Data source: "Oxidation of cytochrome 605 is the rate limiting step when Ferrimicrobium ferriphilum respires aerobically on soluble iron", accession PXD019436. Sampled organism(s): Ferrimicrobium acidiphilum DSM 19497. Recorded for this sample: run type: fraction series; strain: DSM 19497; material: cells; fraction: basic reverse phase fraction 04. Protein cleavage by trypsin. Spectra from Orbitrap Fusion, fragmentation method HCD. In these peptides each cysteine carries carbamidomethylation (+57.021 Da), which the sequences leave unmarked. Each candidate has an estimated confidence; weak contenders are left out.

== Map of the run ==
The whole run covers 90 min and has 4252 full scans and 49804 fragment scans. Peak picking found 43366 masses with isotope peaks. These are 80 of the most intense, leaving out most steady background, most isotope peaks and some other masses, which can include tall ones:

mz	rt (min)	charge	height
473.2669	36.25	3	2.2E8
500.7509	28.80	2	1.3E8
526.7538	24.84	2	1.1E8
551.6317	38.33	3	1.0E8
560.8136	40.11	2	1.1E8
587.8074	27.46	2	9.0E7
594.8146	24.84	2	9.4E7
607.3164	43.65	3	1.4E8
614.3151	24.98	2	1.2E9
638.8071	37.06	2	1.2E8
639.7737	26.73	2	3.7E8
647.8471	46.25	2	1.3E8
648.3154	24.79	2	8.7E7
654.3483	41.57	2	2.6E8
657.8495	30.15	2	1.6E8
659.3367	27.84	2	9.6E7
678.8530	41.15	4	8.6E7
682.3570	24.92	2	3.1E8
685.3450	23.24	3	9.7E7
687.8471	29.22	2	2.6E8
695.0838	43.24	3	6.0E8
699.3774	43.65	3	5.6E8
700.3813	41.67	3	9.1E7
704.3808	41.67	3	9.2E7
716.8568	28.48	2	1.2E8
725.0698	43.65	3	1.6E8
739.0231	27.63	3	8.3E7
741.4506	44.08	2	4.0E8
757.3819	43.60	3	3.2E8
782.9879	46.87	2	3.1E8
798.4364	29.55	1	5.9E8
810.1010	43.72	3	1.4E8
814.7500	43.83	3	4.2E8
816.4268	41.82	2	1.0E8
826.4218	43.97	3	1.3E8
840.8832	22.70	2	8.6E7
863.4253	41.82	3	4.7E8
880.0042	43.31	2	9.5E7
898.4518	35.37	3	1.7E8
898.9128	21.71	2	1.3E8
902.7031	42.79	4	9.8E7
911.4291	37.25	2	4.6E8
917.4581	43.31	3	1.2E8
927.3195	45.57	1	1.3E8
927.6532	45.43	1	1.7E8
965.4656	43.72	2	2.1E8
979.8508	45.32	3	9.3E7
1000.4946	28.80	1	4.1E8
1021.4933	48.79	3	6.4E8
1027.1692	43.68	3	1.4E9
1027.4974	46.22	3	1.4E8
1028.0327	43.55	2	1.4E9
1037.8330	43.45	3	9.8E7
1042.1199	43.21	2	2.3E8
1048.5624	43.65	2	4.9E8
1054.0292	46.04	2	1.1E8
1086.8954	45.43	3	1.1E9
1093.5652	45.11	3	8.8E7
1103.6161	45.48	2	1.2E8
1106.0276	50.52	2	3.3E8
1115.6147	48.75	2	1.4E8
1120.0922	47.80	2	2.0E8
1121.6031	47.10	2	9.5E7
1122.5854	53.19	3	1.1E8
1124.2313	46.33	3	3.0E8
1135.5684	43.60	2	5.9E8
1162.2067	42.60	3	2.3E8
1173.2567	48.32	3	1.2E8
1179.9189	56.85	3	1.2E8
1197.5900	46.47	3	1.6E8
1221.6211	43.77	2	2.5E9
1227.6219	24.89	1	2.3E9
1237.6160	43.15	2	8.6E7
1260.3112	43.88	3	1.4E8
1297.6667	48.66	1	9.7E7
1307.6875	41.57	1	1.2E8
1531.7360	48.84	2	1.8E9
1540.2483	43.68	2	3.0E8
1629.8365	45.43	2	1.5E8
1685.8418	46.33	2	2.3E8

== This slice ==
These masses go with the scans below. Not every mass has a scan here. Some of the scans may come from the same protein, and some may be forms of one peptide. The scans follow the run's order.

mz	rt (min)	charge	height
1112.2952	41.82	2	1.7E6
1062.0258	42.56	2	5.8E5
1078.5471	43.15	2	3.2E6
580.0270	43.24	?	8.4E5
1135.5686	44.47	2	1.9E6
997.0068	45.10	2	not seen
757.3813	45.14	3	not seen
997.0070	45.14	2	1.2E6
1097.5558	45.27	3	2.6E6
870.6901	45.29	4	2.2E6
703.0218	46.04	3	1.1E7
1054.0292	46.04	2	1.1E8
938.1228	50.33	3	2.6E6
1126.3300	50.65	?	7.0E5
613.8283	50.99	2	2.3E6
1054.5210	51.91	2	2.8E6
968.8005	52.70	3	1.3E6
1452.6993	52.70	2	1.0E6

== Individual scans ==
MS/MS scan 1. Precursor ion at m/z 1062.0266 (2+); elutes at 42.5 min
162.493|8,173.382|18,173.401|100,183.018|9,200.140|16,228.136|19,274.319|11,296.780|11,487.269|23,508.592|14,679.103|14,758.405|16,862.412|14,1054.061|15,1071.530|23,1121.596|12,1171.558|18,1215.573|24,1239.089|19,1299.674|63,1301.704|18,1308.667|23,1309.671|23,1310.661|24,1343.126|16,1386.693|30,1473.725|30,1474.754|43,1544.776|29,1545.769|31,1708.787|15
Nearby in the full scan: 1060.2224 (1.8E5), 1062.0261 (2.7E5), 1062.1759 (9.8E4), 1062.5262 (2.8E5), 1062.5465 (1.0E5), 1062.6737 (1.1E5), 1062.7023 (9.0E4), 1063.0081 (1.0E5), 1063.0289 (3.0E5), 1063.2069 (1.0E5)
Rank 1: NLSTYASSPIW[Oxidation]SVVDGPWK
ID confidence: 35%
Next best: NLSTYASSP[Oxidation]IWSVVDGPWK (confidence 5%)
From: Bacterial extracellular solute-binding protein (FEAC_09250, A0A0D8FVB3), if the peptide is right
Peak annotations under the best match:
1299.67  y11
1545.77  y14 iso1
1473.73  y13
1386.69  y12
1544.78  y14
1071.53  y9-H2O
487.27  y4
228.14  b2
200.14  a2

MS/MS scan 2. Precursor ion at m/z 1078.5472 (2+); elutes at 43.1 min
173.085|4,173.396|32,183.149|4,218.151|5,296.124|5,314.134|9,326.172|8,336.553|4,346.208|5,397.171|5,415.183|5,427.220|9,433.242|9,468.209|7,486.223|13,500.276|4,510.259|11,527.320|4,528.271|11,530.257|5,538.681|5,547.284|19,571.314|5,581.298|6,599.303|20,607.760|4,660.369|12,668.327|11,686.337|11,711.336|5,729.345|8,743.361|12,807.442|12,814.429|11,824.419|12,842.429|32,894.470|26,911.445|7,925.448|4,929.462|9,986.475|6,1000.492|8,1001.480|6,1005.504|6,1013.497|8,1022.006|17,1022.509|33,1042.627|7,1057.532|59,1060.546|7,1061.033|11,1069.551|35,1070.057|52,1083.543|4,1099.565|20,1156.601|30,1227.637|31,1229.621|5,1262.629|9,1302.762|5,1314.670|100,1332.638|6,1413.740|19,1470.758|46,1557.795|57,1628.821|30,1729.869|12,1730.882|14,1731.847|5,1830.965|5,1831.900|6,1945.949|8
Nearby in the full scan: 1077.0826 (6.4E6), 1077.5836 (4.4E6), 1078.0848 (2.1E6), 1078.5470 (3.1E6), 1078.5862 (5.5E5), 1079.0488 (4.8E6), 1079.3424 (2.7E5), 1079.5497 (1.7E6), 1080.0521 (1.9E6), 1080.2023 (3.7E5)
Rank 1: LPDTTASGVSAVYSFLNSQAK
ID confidence: 99%
From: Bacterial extracellular solute-binding protein (FEAC_09250, A0A0D8FVB3)
Peak annotations:
1314.67  y12
1057.53  y9
1557.80  y15
1070.06  parent-H2O²⁺ iso1
1470.76  y14
1069.55  parent-H2O²⁺
1022.51  y20²⁺ iso1
842.43  b9
1227.64  y11
1156.60  y10
1628.82  y16
894.47  y8
1099.57  b12
599.30  b6
1413.74  y13
547.28  y5
1022.01  y20²⁺
1730.88  y17 iso1
486.22  int PDTTA
743.36  b8
660.37  y6
807.44  y7
1729.87  y17
824.42  b9-H2O
668.33  b7-H2O
528.27  b5
814.43  a9
510.26  b5-H2O
686.34  b7
427.22  b4
314.13  int PDT
433.24  y4
1262.63  b13
929.46  b10
1013.50  y20-NH3²⁺
1000.49  b11
1945.95  y19
326.17  b3
911.45  b10-H2O
581.30  b6-H2O
296.12  int PDT-H2O
530.26  y5-NH3
571.31  a6
346.21  y3
415.18  int PDTT
218.15  y2
183.15  a2

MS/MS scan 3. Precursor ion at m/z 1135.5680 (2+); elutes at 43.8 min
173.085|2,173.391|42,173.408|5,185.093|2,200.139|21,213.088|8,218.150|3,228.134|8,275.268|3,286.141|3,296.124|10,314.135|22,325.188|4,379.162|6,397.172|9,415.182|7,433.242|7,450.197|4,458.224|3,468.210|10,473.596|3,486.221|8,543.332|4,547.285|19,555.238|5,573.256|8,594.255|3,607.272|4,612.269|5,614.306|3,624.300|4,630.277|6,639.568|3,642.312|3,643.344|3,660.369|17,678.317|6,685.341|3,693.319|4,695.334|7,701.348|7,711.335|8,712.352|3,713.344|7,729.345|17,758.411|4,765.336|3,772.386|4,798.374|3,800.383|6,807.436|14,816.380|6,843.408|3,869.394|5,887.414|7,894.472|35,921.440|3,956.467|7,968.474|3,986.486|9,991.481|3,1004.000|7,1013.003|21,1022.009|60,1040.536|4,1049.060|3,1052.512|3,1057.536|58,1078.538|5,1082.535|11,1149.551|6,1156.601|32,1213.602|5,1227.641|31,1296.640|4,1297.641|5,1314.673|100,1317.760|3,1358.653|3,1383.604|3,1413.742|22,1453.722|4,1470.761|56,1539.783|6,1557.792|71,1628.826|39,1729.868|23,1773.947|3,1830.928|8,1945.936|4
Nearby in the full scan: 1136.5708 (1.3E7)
Compared with scan 2, the neutral mass is about 114.04 Da heavier. Recurring here: scan 2's y12, y13, y14, y15, y16, y17, y19 and y20²⁺. Moved by the same mass: scan 2's b5 to 642.31 (b6 here), b6 to 713.34 (b7 here), b7 to 800.38 (b8 here), b9 to 956.47 (b10 here), b12 to 1213.60 (b13 here).
Rank 1: NLPDTTASGVSAVYSFLNSQAK
ID confidence: 99%
From: Bacterial extracellular solute-binding protein (FEAC_09250, A0A0D8FVB3)
Peak annotations:
1314.67  y12
1557.79  y15
1022.01  y20²⁺
1057.54  y9
1470.76  y14
1628.83  y16
894.47  y8
1156.60  y10
1227.64  y11
1729.87  y17
1413.74  y13
314.14  int PDT
200.14  a2
1013.00  y20-H2O²⁺
547.29  y5
660.37  y6
807.44  y7
296.12  int PDT-H2O
573.26  int PDTTAS
228.13  b2
1830.93  y18
486.22  int PDTTA
213.09  int PD
713.34  b7
415.18  int PDTT
433.24  y4
956.47  b10
695.33  b7-H2O
1539.78  y15-H2O
800.38  b8
1078.54  y21²⁺
1213.60  b13
1297.64  y12-NH3
1453.72  y14-NH3
1945.94  y19
325.19  b3
772.39  a8
624.30  b6-H2O
218.15  y2
642.31  b6
1358.65  b14-H2O
643.34  y6-NH3
185.09  int PD-CO

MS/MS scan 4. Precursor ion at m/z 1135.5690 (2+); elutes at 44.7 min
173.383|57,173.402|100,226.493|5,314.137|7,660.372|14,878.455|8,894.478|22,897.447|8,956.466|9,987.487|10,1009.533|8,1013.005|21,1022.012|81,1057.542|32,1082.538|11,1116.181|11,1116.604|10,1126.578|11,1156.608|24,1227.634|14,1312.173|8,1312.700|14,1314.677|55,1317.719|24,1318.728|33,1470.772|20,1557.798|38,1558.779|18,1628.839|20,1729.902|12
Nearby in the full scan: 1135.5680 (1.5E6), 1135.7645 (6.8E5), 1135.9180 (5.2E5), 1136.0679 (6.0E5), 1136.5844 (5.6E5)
The same precursor as scan 3. Shared peaks include scan 3's y10, y11, y12, y14, y15, y16, y17 and y20²⁺.
Rank 1: NLPDTTASGVSAVYSFLNSQAK
ID confidence: 99%
From: Bacterial extracellular solute-binding protein (FEAC_09250, A0A0D8FVB3)
Peak annotations:
1022.01  y20²⁺
1314.68  y12
1557.80  y15
1057.54  y9
1156.61  y10
894.48  y8
1013.01  y20-H2O²⁺
1470.77  y14
1628.84  y16
660.37  y6
1227.63  y11
1729.90  y17
1126.58  parent-H2O²⁺
956.47  b10
314.14  int PDT

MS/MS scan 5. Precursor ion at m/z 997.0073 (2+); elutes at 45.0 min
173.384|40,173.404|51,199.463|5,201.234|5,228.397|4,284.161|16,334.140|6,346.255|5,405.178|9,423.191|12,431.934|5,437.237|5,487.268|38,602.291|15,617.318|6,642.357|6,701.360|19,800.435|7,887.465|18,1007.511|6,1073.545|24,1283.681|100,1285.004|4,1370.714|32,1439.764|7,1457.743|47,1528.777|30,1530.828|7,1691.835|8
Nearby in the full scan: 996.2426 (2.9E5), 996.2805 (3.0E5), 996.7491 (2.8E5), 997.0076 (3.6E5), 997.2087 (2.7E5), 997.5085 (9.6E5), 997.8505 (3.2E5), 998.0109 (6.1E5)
Rank 1: LSTYASSPIWSVVDGPWK
ID confidence: 99%
From: Bacterial extracellular solute-binding protein (FEAC_09250, A0A0D8FVB3)
Peak annotations:
1283.68  y11
1457.74  y13
487.27  y4
1370.71  y12
1528.78  y14
1073.55  y9
701.36  y6
887.47  y8
284.16  b3-H2O
602.29  y5
423.19  int STYA
1691.84  y15
800.44  y7

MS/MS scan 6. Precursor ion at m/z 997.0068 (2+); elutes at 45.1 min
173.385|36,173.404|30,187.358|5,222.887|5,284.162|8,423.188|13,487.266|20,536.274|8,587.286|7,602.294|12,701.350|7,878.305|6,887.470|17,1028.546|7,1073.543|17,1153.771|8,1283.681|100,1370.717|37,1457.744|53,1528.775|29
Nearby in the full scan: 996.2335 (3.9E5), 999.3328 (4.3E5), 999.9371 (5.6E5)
The same precursor as scan 5 and at about the same time. The peaks in common include scan 5's y5, y6, y8, y9, y11, y12, y13 and y14.
Rank 1: LSTYASSPIWSVVDGPWK
ID confidence: 99%
From: Bacterial extracellular solute-binding protein (FEAC_09250, A0A0D8FVB3)
Peak annotations:
1283.68  y11
1457.74  y13
1370.72  y12
1528.78  y14
487.27  y4
887.47  y8
1073.54  y9
423.19  int STYA
602.29  y5
284.16  b3-H2O
536.27  b5
701.35  y6

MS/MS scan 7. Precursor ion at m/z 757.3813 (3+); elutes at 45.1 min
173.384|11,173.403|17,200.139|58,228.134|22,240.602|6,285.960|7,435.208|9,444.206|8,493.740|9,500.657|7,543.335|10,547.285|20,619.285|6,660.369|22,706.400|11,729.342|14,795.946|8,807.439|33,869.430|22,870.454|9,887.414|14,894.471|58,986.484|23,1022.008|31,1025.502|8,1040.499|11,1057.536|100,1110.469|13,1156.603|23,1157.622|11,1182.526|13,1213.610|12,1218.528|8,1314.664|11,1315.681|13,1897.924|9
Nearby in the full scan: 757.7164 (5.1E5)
Same neutral mass as scan 3, at another charge. Shared peaks include scan 3's y5, y6, y7, y8, y9, y10, y12 and y20²⁺.
Rank 1: NLPDTTASGVSAVYSFLNSQAK
ID confidence: 90%
From: Bacterial extracellular solute-binding protein (FEAC_09250, A0A0D8FVB3)
Peak annotations:
1057.54  y9
200.14  a2
894.47  y8
807.44  y7
1022.01  y20²⁺
1156.60  y10
660.37  y6
228.13  b2
547.29  y5
1213.61  b13
1314.66  y12
1040.50  y9-NH3
1025.50  b11-H2O

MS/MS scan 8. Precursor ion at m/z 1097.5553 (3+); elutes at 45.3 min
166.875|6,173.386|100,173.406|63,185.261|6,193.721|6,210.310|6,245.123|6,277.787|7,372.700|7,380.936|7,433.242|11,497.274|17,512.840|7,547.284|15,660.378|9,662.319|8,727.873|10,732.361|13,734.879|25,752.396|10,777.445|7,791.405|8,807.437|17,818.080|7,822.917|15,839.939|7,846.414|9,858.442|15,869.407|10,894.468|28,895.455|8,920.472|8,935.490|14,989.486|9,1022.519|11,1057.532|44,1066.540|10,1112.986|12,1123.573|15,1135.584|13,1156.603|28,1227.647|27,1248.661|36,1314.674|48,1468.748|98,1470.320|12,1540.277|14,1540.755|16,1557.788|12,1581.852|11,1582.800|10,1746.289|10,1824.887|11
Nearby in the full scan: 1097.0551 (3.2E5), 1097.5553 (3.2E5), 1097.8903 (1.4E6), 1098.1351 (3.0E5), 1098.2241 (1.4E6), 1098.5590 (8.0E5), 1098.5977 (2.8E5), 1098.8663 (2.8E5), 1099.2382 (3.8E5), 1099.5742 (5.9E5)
Against scan 4, this peptide measures about 1020.52 Da heavier. Recurring here: scan 4's y8, y9, y10, y11, y12 and y15.
Rank 1: LSQPAPSPTAANLPDTTASGVSAVYSFLNSQAK
ID confidence: 90%
From: Bacterial extracellular solute-binding protein (FEAC_09250, A0A0D8FVB3)
Peak annotations:
1314.67  y12
1057.53  y9
1248.66  b13
1156.60  y10
894.47  y8
1227.65  y11
497.27  b5
807.44  y7
1540.76  y15-NH3
547.28  y5
1135.58  b12
1557.79  y15
433.24  y4

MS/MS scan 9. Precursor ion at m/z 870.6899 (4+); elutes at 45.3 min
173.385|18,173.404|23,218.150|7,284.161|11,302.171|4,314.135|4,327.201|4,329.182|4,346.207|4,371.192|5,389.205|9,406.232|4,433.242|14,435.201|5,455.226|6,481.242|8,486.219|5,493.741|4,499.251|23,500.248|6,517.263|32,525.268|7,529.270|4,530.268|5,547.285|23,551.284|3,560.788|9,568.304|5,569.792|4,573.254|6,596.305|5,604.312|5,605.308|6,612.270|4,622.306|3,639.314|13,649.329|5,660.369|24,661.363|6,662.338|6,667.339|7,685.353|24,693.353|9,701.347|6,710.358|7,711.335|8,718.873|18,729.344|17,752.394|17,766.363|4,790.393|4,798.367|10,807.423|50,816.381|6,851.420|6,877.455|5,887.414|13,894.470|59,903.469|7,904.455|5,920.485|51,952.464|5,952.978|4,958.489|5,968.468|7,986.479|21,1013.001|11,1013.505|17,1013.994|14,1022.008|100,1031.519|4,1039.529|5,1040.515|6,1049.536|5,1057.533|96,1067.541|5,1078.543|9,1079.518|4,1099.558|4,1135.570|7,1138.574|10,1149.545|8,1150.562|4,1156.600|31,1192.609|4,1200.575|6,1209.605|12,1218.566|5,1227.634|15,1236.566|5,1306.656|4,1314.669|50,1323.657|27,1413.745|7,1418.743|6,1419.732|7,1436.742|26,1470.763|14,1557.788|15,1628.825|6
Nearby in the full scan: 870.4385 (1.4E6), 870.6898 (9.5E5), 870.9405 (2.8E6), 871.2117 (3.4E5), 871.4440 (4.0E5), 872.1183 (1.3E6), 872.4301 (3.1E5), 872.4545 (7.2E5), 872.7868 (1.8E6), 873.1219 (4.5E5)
Rank 1: TSLSQPAPSPTAANLPDTTASGVSAVYSFLNSQAK as its M+1 isotope
ID confidence: 99%
From: Bacterial extracellular solute-binding protein (FEAC_09250, A0A0D8FVB3)
Peak annotations:
1022.01  y20²⁺
1057.53  y9
894.47  y8
1314.67  y12
517.26  b5
1156.60  y10
1323.66  b14
1436.74  b15
685.35  b7
660.37  y6
499.25  b5-H2O
547.29  y5
1013.51  y20-H2O²⁺ iso1
1227.63  y11
1557.79  y15
433.24  y4
1470.76  y14
1209.61  b13
284.16  b3-H2O
1013.00  y20-H2O²⁺
1138.57  b12
389.21  b4
1078.54  y21²⁺
667.34  b7-H2O
218.15  y2
525.27  int PSPTAA
1413.75  y13
1135.57  y22²⁺
455.23  int PTAAN
1040.52  y9-NH3
1628.83  y16
573.25  int PDTTAS
851.42  b9-H2O
596.31  b6-H2O
486.22  int PDTTA
1049.54  b11-H2O
1039.53  y9-H2O
371.19  b4-H2O
649.33  y12-NH3²⁺
1067.54  b11
314.14  int PDT
302.17  b3
346.21  y3
529.27  y9²⁺
329.18  y3-NH3
551.28  int PAPSPT

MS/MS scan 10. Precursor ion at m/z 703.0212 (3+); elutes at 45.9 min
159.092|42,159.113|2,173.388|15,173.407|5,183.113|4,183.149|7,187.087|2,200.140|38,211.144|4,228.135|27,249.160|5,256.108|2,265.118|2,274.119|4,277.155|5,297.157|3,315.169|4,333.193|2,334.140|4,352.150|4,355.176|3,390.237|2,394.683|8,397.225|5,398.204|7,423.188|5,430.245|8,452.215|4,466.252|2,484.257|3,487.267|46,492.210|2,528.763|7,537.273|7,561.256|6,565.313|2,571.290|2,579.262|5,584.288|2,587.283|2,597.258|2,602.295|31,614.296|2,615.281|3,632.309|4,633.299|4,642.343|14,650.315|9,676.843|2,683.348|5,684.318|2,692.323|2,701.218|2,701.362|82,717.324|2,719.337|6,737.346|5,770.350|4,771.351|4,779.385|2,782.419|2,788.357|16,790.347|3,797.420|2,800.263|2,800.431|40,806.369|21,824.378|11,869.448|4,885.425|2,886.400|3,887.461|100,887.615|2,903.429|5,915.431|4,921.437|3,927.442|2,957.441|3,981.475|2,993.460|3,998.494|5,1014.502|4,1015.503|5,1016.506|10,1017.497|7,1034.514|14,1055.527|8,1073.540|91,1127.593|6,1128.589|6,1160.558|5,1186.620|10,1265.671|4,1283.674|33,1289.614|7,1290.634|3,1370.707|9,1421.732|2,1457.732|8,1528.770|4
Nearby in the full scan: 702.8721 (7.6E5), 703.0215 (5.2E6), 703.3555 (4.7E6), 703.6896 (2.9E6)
Relative to scan 5, this peptide measures about 114.04 Da heavier. The peaks in common include that scan's y6, y7, y8, y9, y11, y12, y13 and y14.
Rank 1: NLSTYASSPIWSVVDGPWK
ID confidence: 99%
From: Bacterial extracellular solute-binding protein (FEAC_09250, A0A0D8FVB3)
Peak annotations:
887.46  y8
1073.54  y9
701.36  y6
487.27  y4
159.09  imm. W
800.43  y7
200.14  a2
1283.67  y11
602.30  y5
228.14  b2
806.37  b8-H2O
1034.51  b10
642.34  y11²⁺
824.38  b8
1016.51  b10-H2O
1186.62  y10
650.32  b6
1370.71  y12
1457.73  y13
430.25  y3
1055.53  y9-H2O
183.15  int PI-CO
537.27  y9²⁺
1289.61  b12-H2O
1017.50  b10-NH3
398.20  b4-H2O
528.76  y9-NH3²⁺
719.34  b7-H2O
423.19  int STYA
683.35  y6-H2O
397.23  int PIW
903.43  b9-H2O
737.35  b7
211.14  int PI
334.14  int STY-H2O
1265.67  y11-H2O
1528.77  y14
315.17  b3
352.15  int STY
869.45  y8-H2O
632.31  b6-H2O
274.12  int WS
484.26  int SPIW
921.44  b9
297.16  b3-H2O
265.12  int TY
256.11  int WS-H2O
584.29  y5-H2O
782.42  y7-H2O
333.19  y2

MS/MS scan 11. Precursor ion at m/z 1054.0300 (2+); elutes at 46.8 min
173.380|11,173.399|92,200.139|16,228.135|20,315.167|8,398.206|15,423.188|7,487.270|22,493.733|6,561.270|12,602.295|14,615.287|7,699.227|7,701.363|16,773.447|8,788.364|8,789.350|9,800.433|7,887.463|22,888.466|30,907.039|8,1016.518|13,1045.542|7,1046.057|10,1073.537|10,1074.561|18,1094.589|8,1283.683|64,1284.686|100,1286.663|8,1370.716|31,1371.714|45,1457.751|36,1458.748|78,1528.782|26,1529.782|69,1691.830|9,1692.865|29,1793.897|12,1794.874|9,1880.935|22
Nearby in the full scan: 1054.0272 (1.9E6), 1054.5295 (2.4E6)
The same neutral mass as scan 10, at another charge. The peaks in common include scan 10's y6, y7, y8, y9, y11, y12, y13 and y14.
Rank 1: NLSTYASSPIWSVVDGPWK
ID confidence: 99%
From: Bacterial extracellular solute-binding protein (FEAC_09250, A0A0D8FVB3)
Peak annotations:
1284.69  y11 iso1
1283.68  y11
1371.71  y12 iso1
1457.75  y13
1370.72  y12
1528.78  y14
487.27  y4
887.46  y8
228.14  b2
701.36  y6
200.14  a2
398.21  b4-H2O
602.30  y5
561.27  b5-H2O
1073.54  y9
315.17  b3
423.19  int STYA
800.43  y7

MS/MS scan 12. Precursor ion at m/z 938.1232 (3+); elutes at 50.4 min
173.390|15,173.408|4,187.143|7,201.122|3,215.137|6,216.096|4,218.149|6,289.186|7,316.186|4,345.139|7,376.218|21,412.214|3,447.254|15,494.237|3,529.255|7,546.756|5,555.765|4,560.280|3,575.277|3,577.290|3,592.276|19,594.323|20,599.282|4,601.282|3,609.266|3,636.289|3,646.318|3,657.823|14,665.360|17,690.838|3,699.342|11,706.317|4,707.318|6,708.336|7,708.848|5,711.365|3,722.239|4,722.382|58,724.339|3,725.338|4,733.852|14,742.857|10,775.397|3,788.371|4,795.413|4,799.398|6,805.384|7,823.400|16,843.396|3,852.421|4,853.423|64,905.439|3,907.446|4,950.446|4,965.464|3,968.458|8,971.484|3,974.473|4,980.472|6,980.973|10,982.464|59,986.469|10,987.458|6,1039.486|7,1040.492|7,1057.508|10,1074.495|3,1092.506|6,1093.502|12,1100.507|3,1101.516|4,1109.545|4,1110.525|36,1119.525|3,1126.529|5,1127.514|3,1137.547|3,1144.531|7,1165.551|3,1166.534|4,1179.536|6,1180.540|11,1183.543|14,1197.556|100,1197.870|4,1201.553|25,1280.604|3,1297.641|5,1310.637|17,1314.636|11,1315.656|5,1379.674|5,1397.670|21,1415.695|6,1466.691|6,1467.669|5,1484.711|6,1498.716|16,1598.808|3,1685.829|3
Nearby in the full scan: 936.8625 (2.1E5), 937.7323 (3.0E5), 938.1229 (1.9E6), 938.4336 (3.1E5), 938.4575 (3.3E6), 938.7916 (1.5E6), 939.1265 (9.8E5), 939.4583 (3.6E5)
Rank 1: TLTFNM[Oxidation]VYASGLTSLSQEMGAFASAAK
ID confidence: 99%
From: Bacterial extracellular solute-binding protein (FEAC_09250, A0A0D8FVB3)
Peak annotations:
1197.56  y12
853.42  y9
982.46  y10
722.38  y8
1110.53  y11
1201.55  b11
376.22  y4
1397.67  y14
594.32  y6
1310.64  y13
665.36  y7
1498.72  y15
823.40  b7
447.25  y5
1183.54  b11-H2O
1093.50  y11-NH3
699.34  y14²⁺
1314.64  b12
1057.51  b9
986.47  b8
968.46  b8-H2O
289.19  y3
805.38  b7-H2O
1040.49  b9-H2O iso1
1144.53  b10
1039.49  b9-H2O
187.14  a2
345.14  int SQE
215.14  b2
218.15  y2
1179.54  y12-H2O
1415.70  b13
1484.71  b14-H2O
1092.51  y11-H2O
546.76  y11-H2O²⁺
1126.53  b10-H2O
316.19  b3
555.77  y11²⁺
706.32  b6-H2O
216.10  int SQ
599.28  y12²⁺
1127.51  b10-NH3
1137.55  b11-CH4SO
905.44  y19-NH3²⁺
201.12  y2-NH3

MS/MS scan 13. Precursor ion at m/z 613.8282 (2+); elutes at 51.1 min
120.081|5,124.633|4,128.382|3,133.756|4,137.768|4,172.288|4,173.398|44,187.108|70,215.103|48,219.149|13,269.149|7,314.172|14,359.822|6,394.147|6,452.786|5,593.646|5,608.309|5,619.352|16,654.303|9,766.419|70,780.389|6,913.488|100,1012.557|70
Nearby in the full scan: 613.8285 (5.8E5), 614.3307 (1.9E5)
Rank 1: DVVFFMN[Deamidated]LLK
ID confidence: 80%
From: Bacterial extracellular solute-binding protein (FEAC_09250, A0A0D8FVB3), if the peptide is right
Peak annotations:
913.49  y7
1012.56  y8
187.11  a2
766.42  y6
215.10  b2
619.35  y5
314.17  b3
394.15  int FMN[Deamidated]
120.08  imm. F
608.31  b5

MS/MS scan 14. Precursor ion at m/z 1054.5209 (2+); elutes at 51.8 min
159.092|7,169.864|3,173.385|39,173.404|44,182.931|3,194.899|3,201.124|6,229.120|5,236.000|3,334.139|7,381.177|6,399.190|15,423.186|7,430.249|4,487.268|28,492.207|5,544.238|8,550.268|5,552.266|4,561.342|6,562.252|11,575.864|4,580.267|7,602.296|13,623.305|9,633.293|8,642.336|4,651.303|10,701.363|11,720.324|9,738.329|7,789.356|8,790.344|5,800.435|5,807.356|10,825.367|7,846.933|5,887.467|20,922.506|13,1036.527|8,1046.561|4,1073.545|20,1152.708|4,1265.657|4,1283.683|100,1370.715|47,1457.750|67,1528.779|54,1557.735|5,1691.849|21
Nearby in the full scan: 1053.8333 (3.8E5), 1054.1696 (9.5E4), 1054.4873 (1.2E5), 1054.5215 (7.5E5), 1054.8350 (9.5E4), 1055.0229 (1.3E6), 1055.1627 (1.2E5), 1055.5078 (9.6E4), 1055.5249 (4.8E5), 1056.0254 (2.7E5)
Against scan 11, this peptide measures about 0.98 Da heavier. The peaks in common include that scan's y6, y7, y8, y9, y11, y12, y13 and y14. Shifted by that mass: that scan's b2 to 229.12.
Rank 1: N[Deamidated]LSTYASSPIWSVVDGPWK
ID confidence: 98%
From: Bacterial extracellular solute-binding protein (FEAC_09250, A0A0D8FVB3)
Peak annotations:
1283.68  y11
1457.75  y13
1528.78  y14
1370.72  y12
487.27  y4
1691.85  y15
887.47  y8
1073.55  y9
399.19  b4-H2O
602.30  y5
701.36  y6
562.25  b5-H2O
807.36  b8-H2O
651.30  b6
720.32  b7-H2O
623.31  a6
633.29  b6-H2O
159.09  imm. W
423.19  int STYA
580.27  b5
825.37  b8
738.33  b7
201.12  a2
800.44  y7
229.12  b2
552.27  a5
430.25  y3

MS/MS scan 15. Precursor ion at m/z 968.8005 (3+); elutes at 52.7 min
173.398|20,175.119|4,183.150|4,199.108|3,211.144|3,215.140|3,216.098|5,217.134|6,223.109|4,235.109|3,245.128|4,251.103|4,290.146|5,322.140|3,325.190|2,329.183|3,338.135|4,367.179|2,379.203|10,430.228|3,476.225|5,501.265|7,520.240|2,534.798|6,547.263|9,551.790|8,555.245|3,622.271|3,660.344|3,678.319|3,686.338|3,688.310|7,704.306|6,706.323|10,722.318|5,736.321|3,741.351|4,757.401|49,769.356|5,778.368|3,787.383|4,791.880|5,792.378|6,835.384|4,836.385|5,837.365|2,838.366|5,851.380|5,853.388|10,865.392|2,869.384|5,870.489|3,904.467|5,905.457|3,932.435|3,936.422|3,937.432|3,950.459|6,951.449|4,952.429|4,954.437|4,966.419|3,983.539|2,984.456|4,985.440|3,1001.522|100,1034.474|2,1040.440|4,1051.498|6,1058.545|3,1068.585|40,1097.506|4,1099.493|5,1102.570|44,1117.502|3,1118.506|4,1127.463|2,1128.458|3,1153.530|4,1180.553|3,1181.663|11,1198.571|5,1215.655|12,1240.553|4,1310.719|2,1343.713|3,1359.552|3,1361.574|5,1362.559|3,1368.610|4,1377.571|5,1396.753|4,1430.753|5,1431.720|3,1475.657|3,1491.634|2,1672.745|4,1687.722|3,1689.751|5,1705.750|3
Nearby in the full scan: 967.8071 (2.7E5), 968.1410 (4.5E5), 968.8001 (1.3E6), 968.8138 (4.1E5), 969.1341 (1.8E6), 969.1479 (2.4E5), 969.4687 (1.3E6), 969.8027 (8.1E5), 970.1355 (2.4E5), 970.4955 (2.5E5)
Rank 1: AYSPTWFTYN[Deamidated]ELSQITPFPIAWDR
ID confidence: 95%
From: Bacterial extracellular solute-binding protein (FEAC_09250, A0A0D8FVB3)
Peak annotations:
1001.52  y8
757.40  y6
1102.57  y9
1215.66  y10
706.32  b6
379.20  y6²⁺
853.39  b7
547.26  y4
551.79  y9²⁺
501.27  y8²⁺
688.31  b6-H2O
217.13  int PF-CO
1361.57  b11
1430.75  y12
904.47  y7
1689.75  b14
476.23  y3
1099.49  b9-H2O
216.10  int SQ
290.15  y2
835.38  b7-H2O
245.13  int PF
183.15  int PI-CO
175.12  y1
251.10  int YS
223.11  int YS-CO
1118.51  b9 iso1
954.44  b8
322.14  b3
1343.71  y11
430.23  int SQIT
211.14  int PI
1117.50  b9
937.43  b8-H2O iso1
936.42  b8-H2O
215.14  int IT
235.11  b2
329.18  int LSQ
199.11  int PT
660.34  y5
520.24  b5

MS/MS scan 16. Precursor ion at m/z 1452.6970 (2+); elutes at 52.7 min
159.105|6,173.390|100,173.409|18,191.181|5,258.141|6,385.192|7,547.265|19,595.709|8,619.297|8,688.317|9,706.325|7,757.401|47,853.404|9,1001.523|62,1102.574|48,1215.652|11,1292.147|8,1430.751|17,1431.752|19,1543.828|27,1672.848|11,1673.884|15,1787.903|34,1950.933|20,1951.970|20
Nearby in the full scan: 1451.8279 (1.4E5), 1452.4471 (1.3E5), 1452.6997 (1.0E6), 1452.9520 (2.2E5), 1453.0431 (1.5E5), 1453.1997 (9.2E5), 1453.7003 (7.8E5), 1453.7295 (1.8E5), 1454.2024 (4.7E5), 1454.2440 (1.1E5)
The same neutral mass as scan 15, at another charge and at about the same time. Recurring here: scan 15's b6, b7, y4, y6, y8, y9, y10 and y12.
Rank 1: AYSPTWFTYN[Deamidated]ELSQITPFPIAWDR
ID confidence: 85%
From: Bacterial extracellular solute-binding protein (FEAC_09250, A0A0D8FVB3)
Peak annotations:
1001.52  y8
1102.57  y9
757.40  y6
1787.90  y15
1543.83  y13
1431.75  y12 iso1
547.27  y4
1430.75  y12
1215.65  y10
1672.85  y14
688.32  b6-H2O
853.40  b7
1292.15  y21²⁺
706.33  b6

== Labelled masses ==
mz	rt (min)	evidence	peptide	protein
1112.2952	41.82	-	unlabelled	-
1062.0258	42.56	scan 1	NLSTYASSPIW[Oxidation]SVVDGPWK (only a guess)	Bacterial extracellular solute-binding protein (A0A0D8FVB3), if the peptide is right
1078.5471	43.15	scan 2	LPDTTASGVSAVYSFLNSQAK	Bacterial extracellular solute-binding protein (A0A0D8FVB3)
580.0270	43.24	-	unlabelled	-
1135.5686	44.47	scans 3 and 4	NLPDTTASGVSAVYSFLNSQAK	Bacterial extracellular solute-binding protein (A0A0D8FVB3)
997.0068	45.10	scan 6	LSTYASSPIWSVVDGPWK	Bacterial extracellular solute-binding protein (A0A0D8FVB3)
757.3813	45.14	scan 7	NLPDTTASGVSAVYSFLNSQAK	Bacterial extracellular solute-binding protein (A0A0D8FVB3)
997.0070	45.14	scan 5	LSTYASSPIWSVVDGPWK	Bacterial extracellular solute-binding protein (A0A0D8FVB3)
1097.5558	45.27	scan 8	LSQPAPSPTAANLPDTTASGVSAVYSFLNSQAK	Bacterial extracellular solute-binding protein (A0A0D8FVB3)
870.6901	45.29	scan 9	TSLSQPAPSPTAANLPDTTASGVSAVYSFLNSQAK as its M+1 isotope	Bacterial extracellular solute-binding protein (A0A0D8FVB3)
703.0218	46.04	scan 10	NLSTYASSPIWSVVDGPWK	Bacterial extracellular solute-binding protein (A0A0D8FVB3)
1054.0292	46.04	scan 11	NLSTYASSPIWSVVDGPWK	Bacterial extracellular solute-binding protein (A0A0D8FVB3)
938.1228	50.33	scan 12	TLTFNM[Oxidation]VYASGLTSLSQEMGAFASAAK	Bacterial extracellular solute-binding protein (A0A0D8FVB3)
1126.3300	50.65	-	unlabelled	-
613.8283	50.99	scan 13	DVVFFMN[Deamidated]LLK (uncertain)	Bacterial extracellular solute-binding protein (A0A0D8FVB3), if the peptide is right
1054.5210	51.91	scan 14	N[Deamidated]LSTYASSPIWSVVDGPWK	Bacterial extracellular solute-binding protein (A0A0D8FVB3)
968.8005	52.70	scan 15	AYSPTWFTYN[Deamidated]ELSQITPFPIAWDR	Bacterial extracellular solute-binding protein (A0A0D8FVB3)
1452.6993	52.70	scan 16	AYSPTWFTYN[Deamidated]ELSQITPFPIAWDR	Bacterial extracellular solute-binding protein (A0A0D8FVB3)

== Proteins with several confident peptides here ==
- Scans 2, 3, 4, 5, 6, 7, 8, 9, 10, 11, 12, 14, 15 and 16: 8 peptides of Bacterial extracellular solute-binding protein (FEAC_09250, A0A0D8FVB3). These scans cover residues 176-253 and 447-473 of its 612 residues. Scans 1 and 13 may belong here too.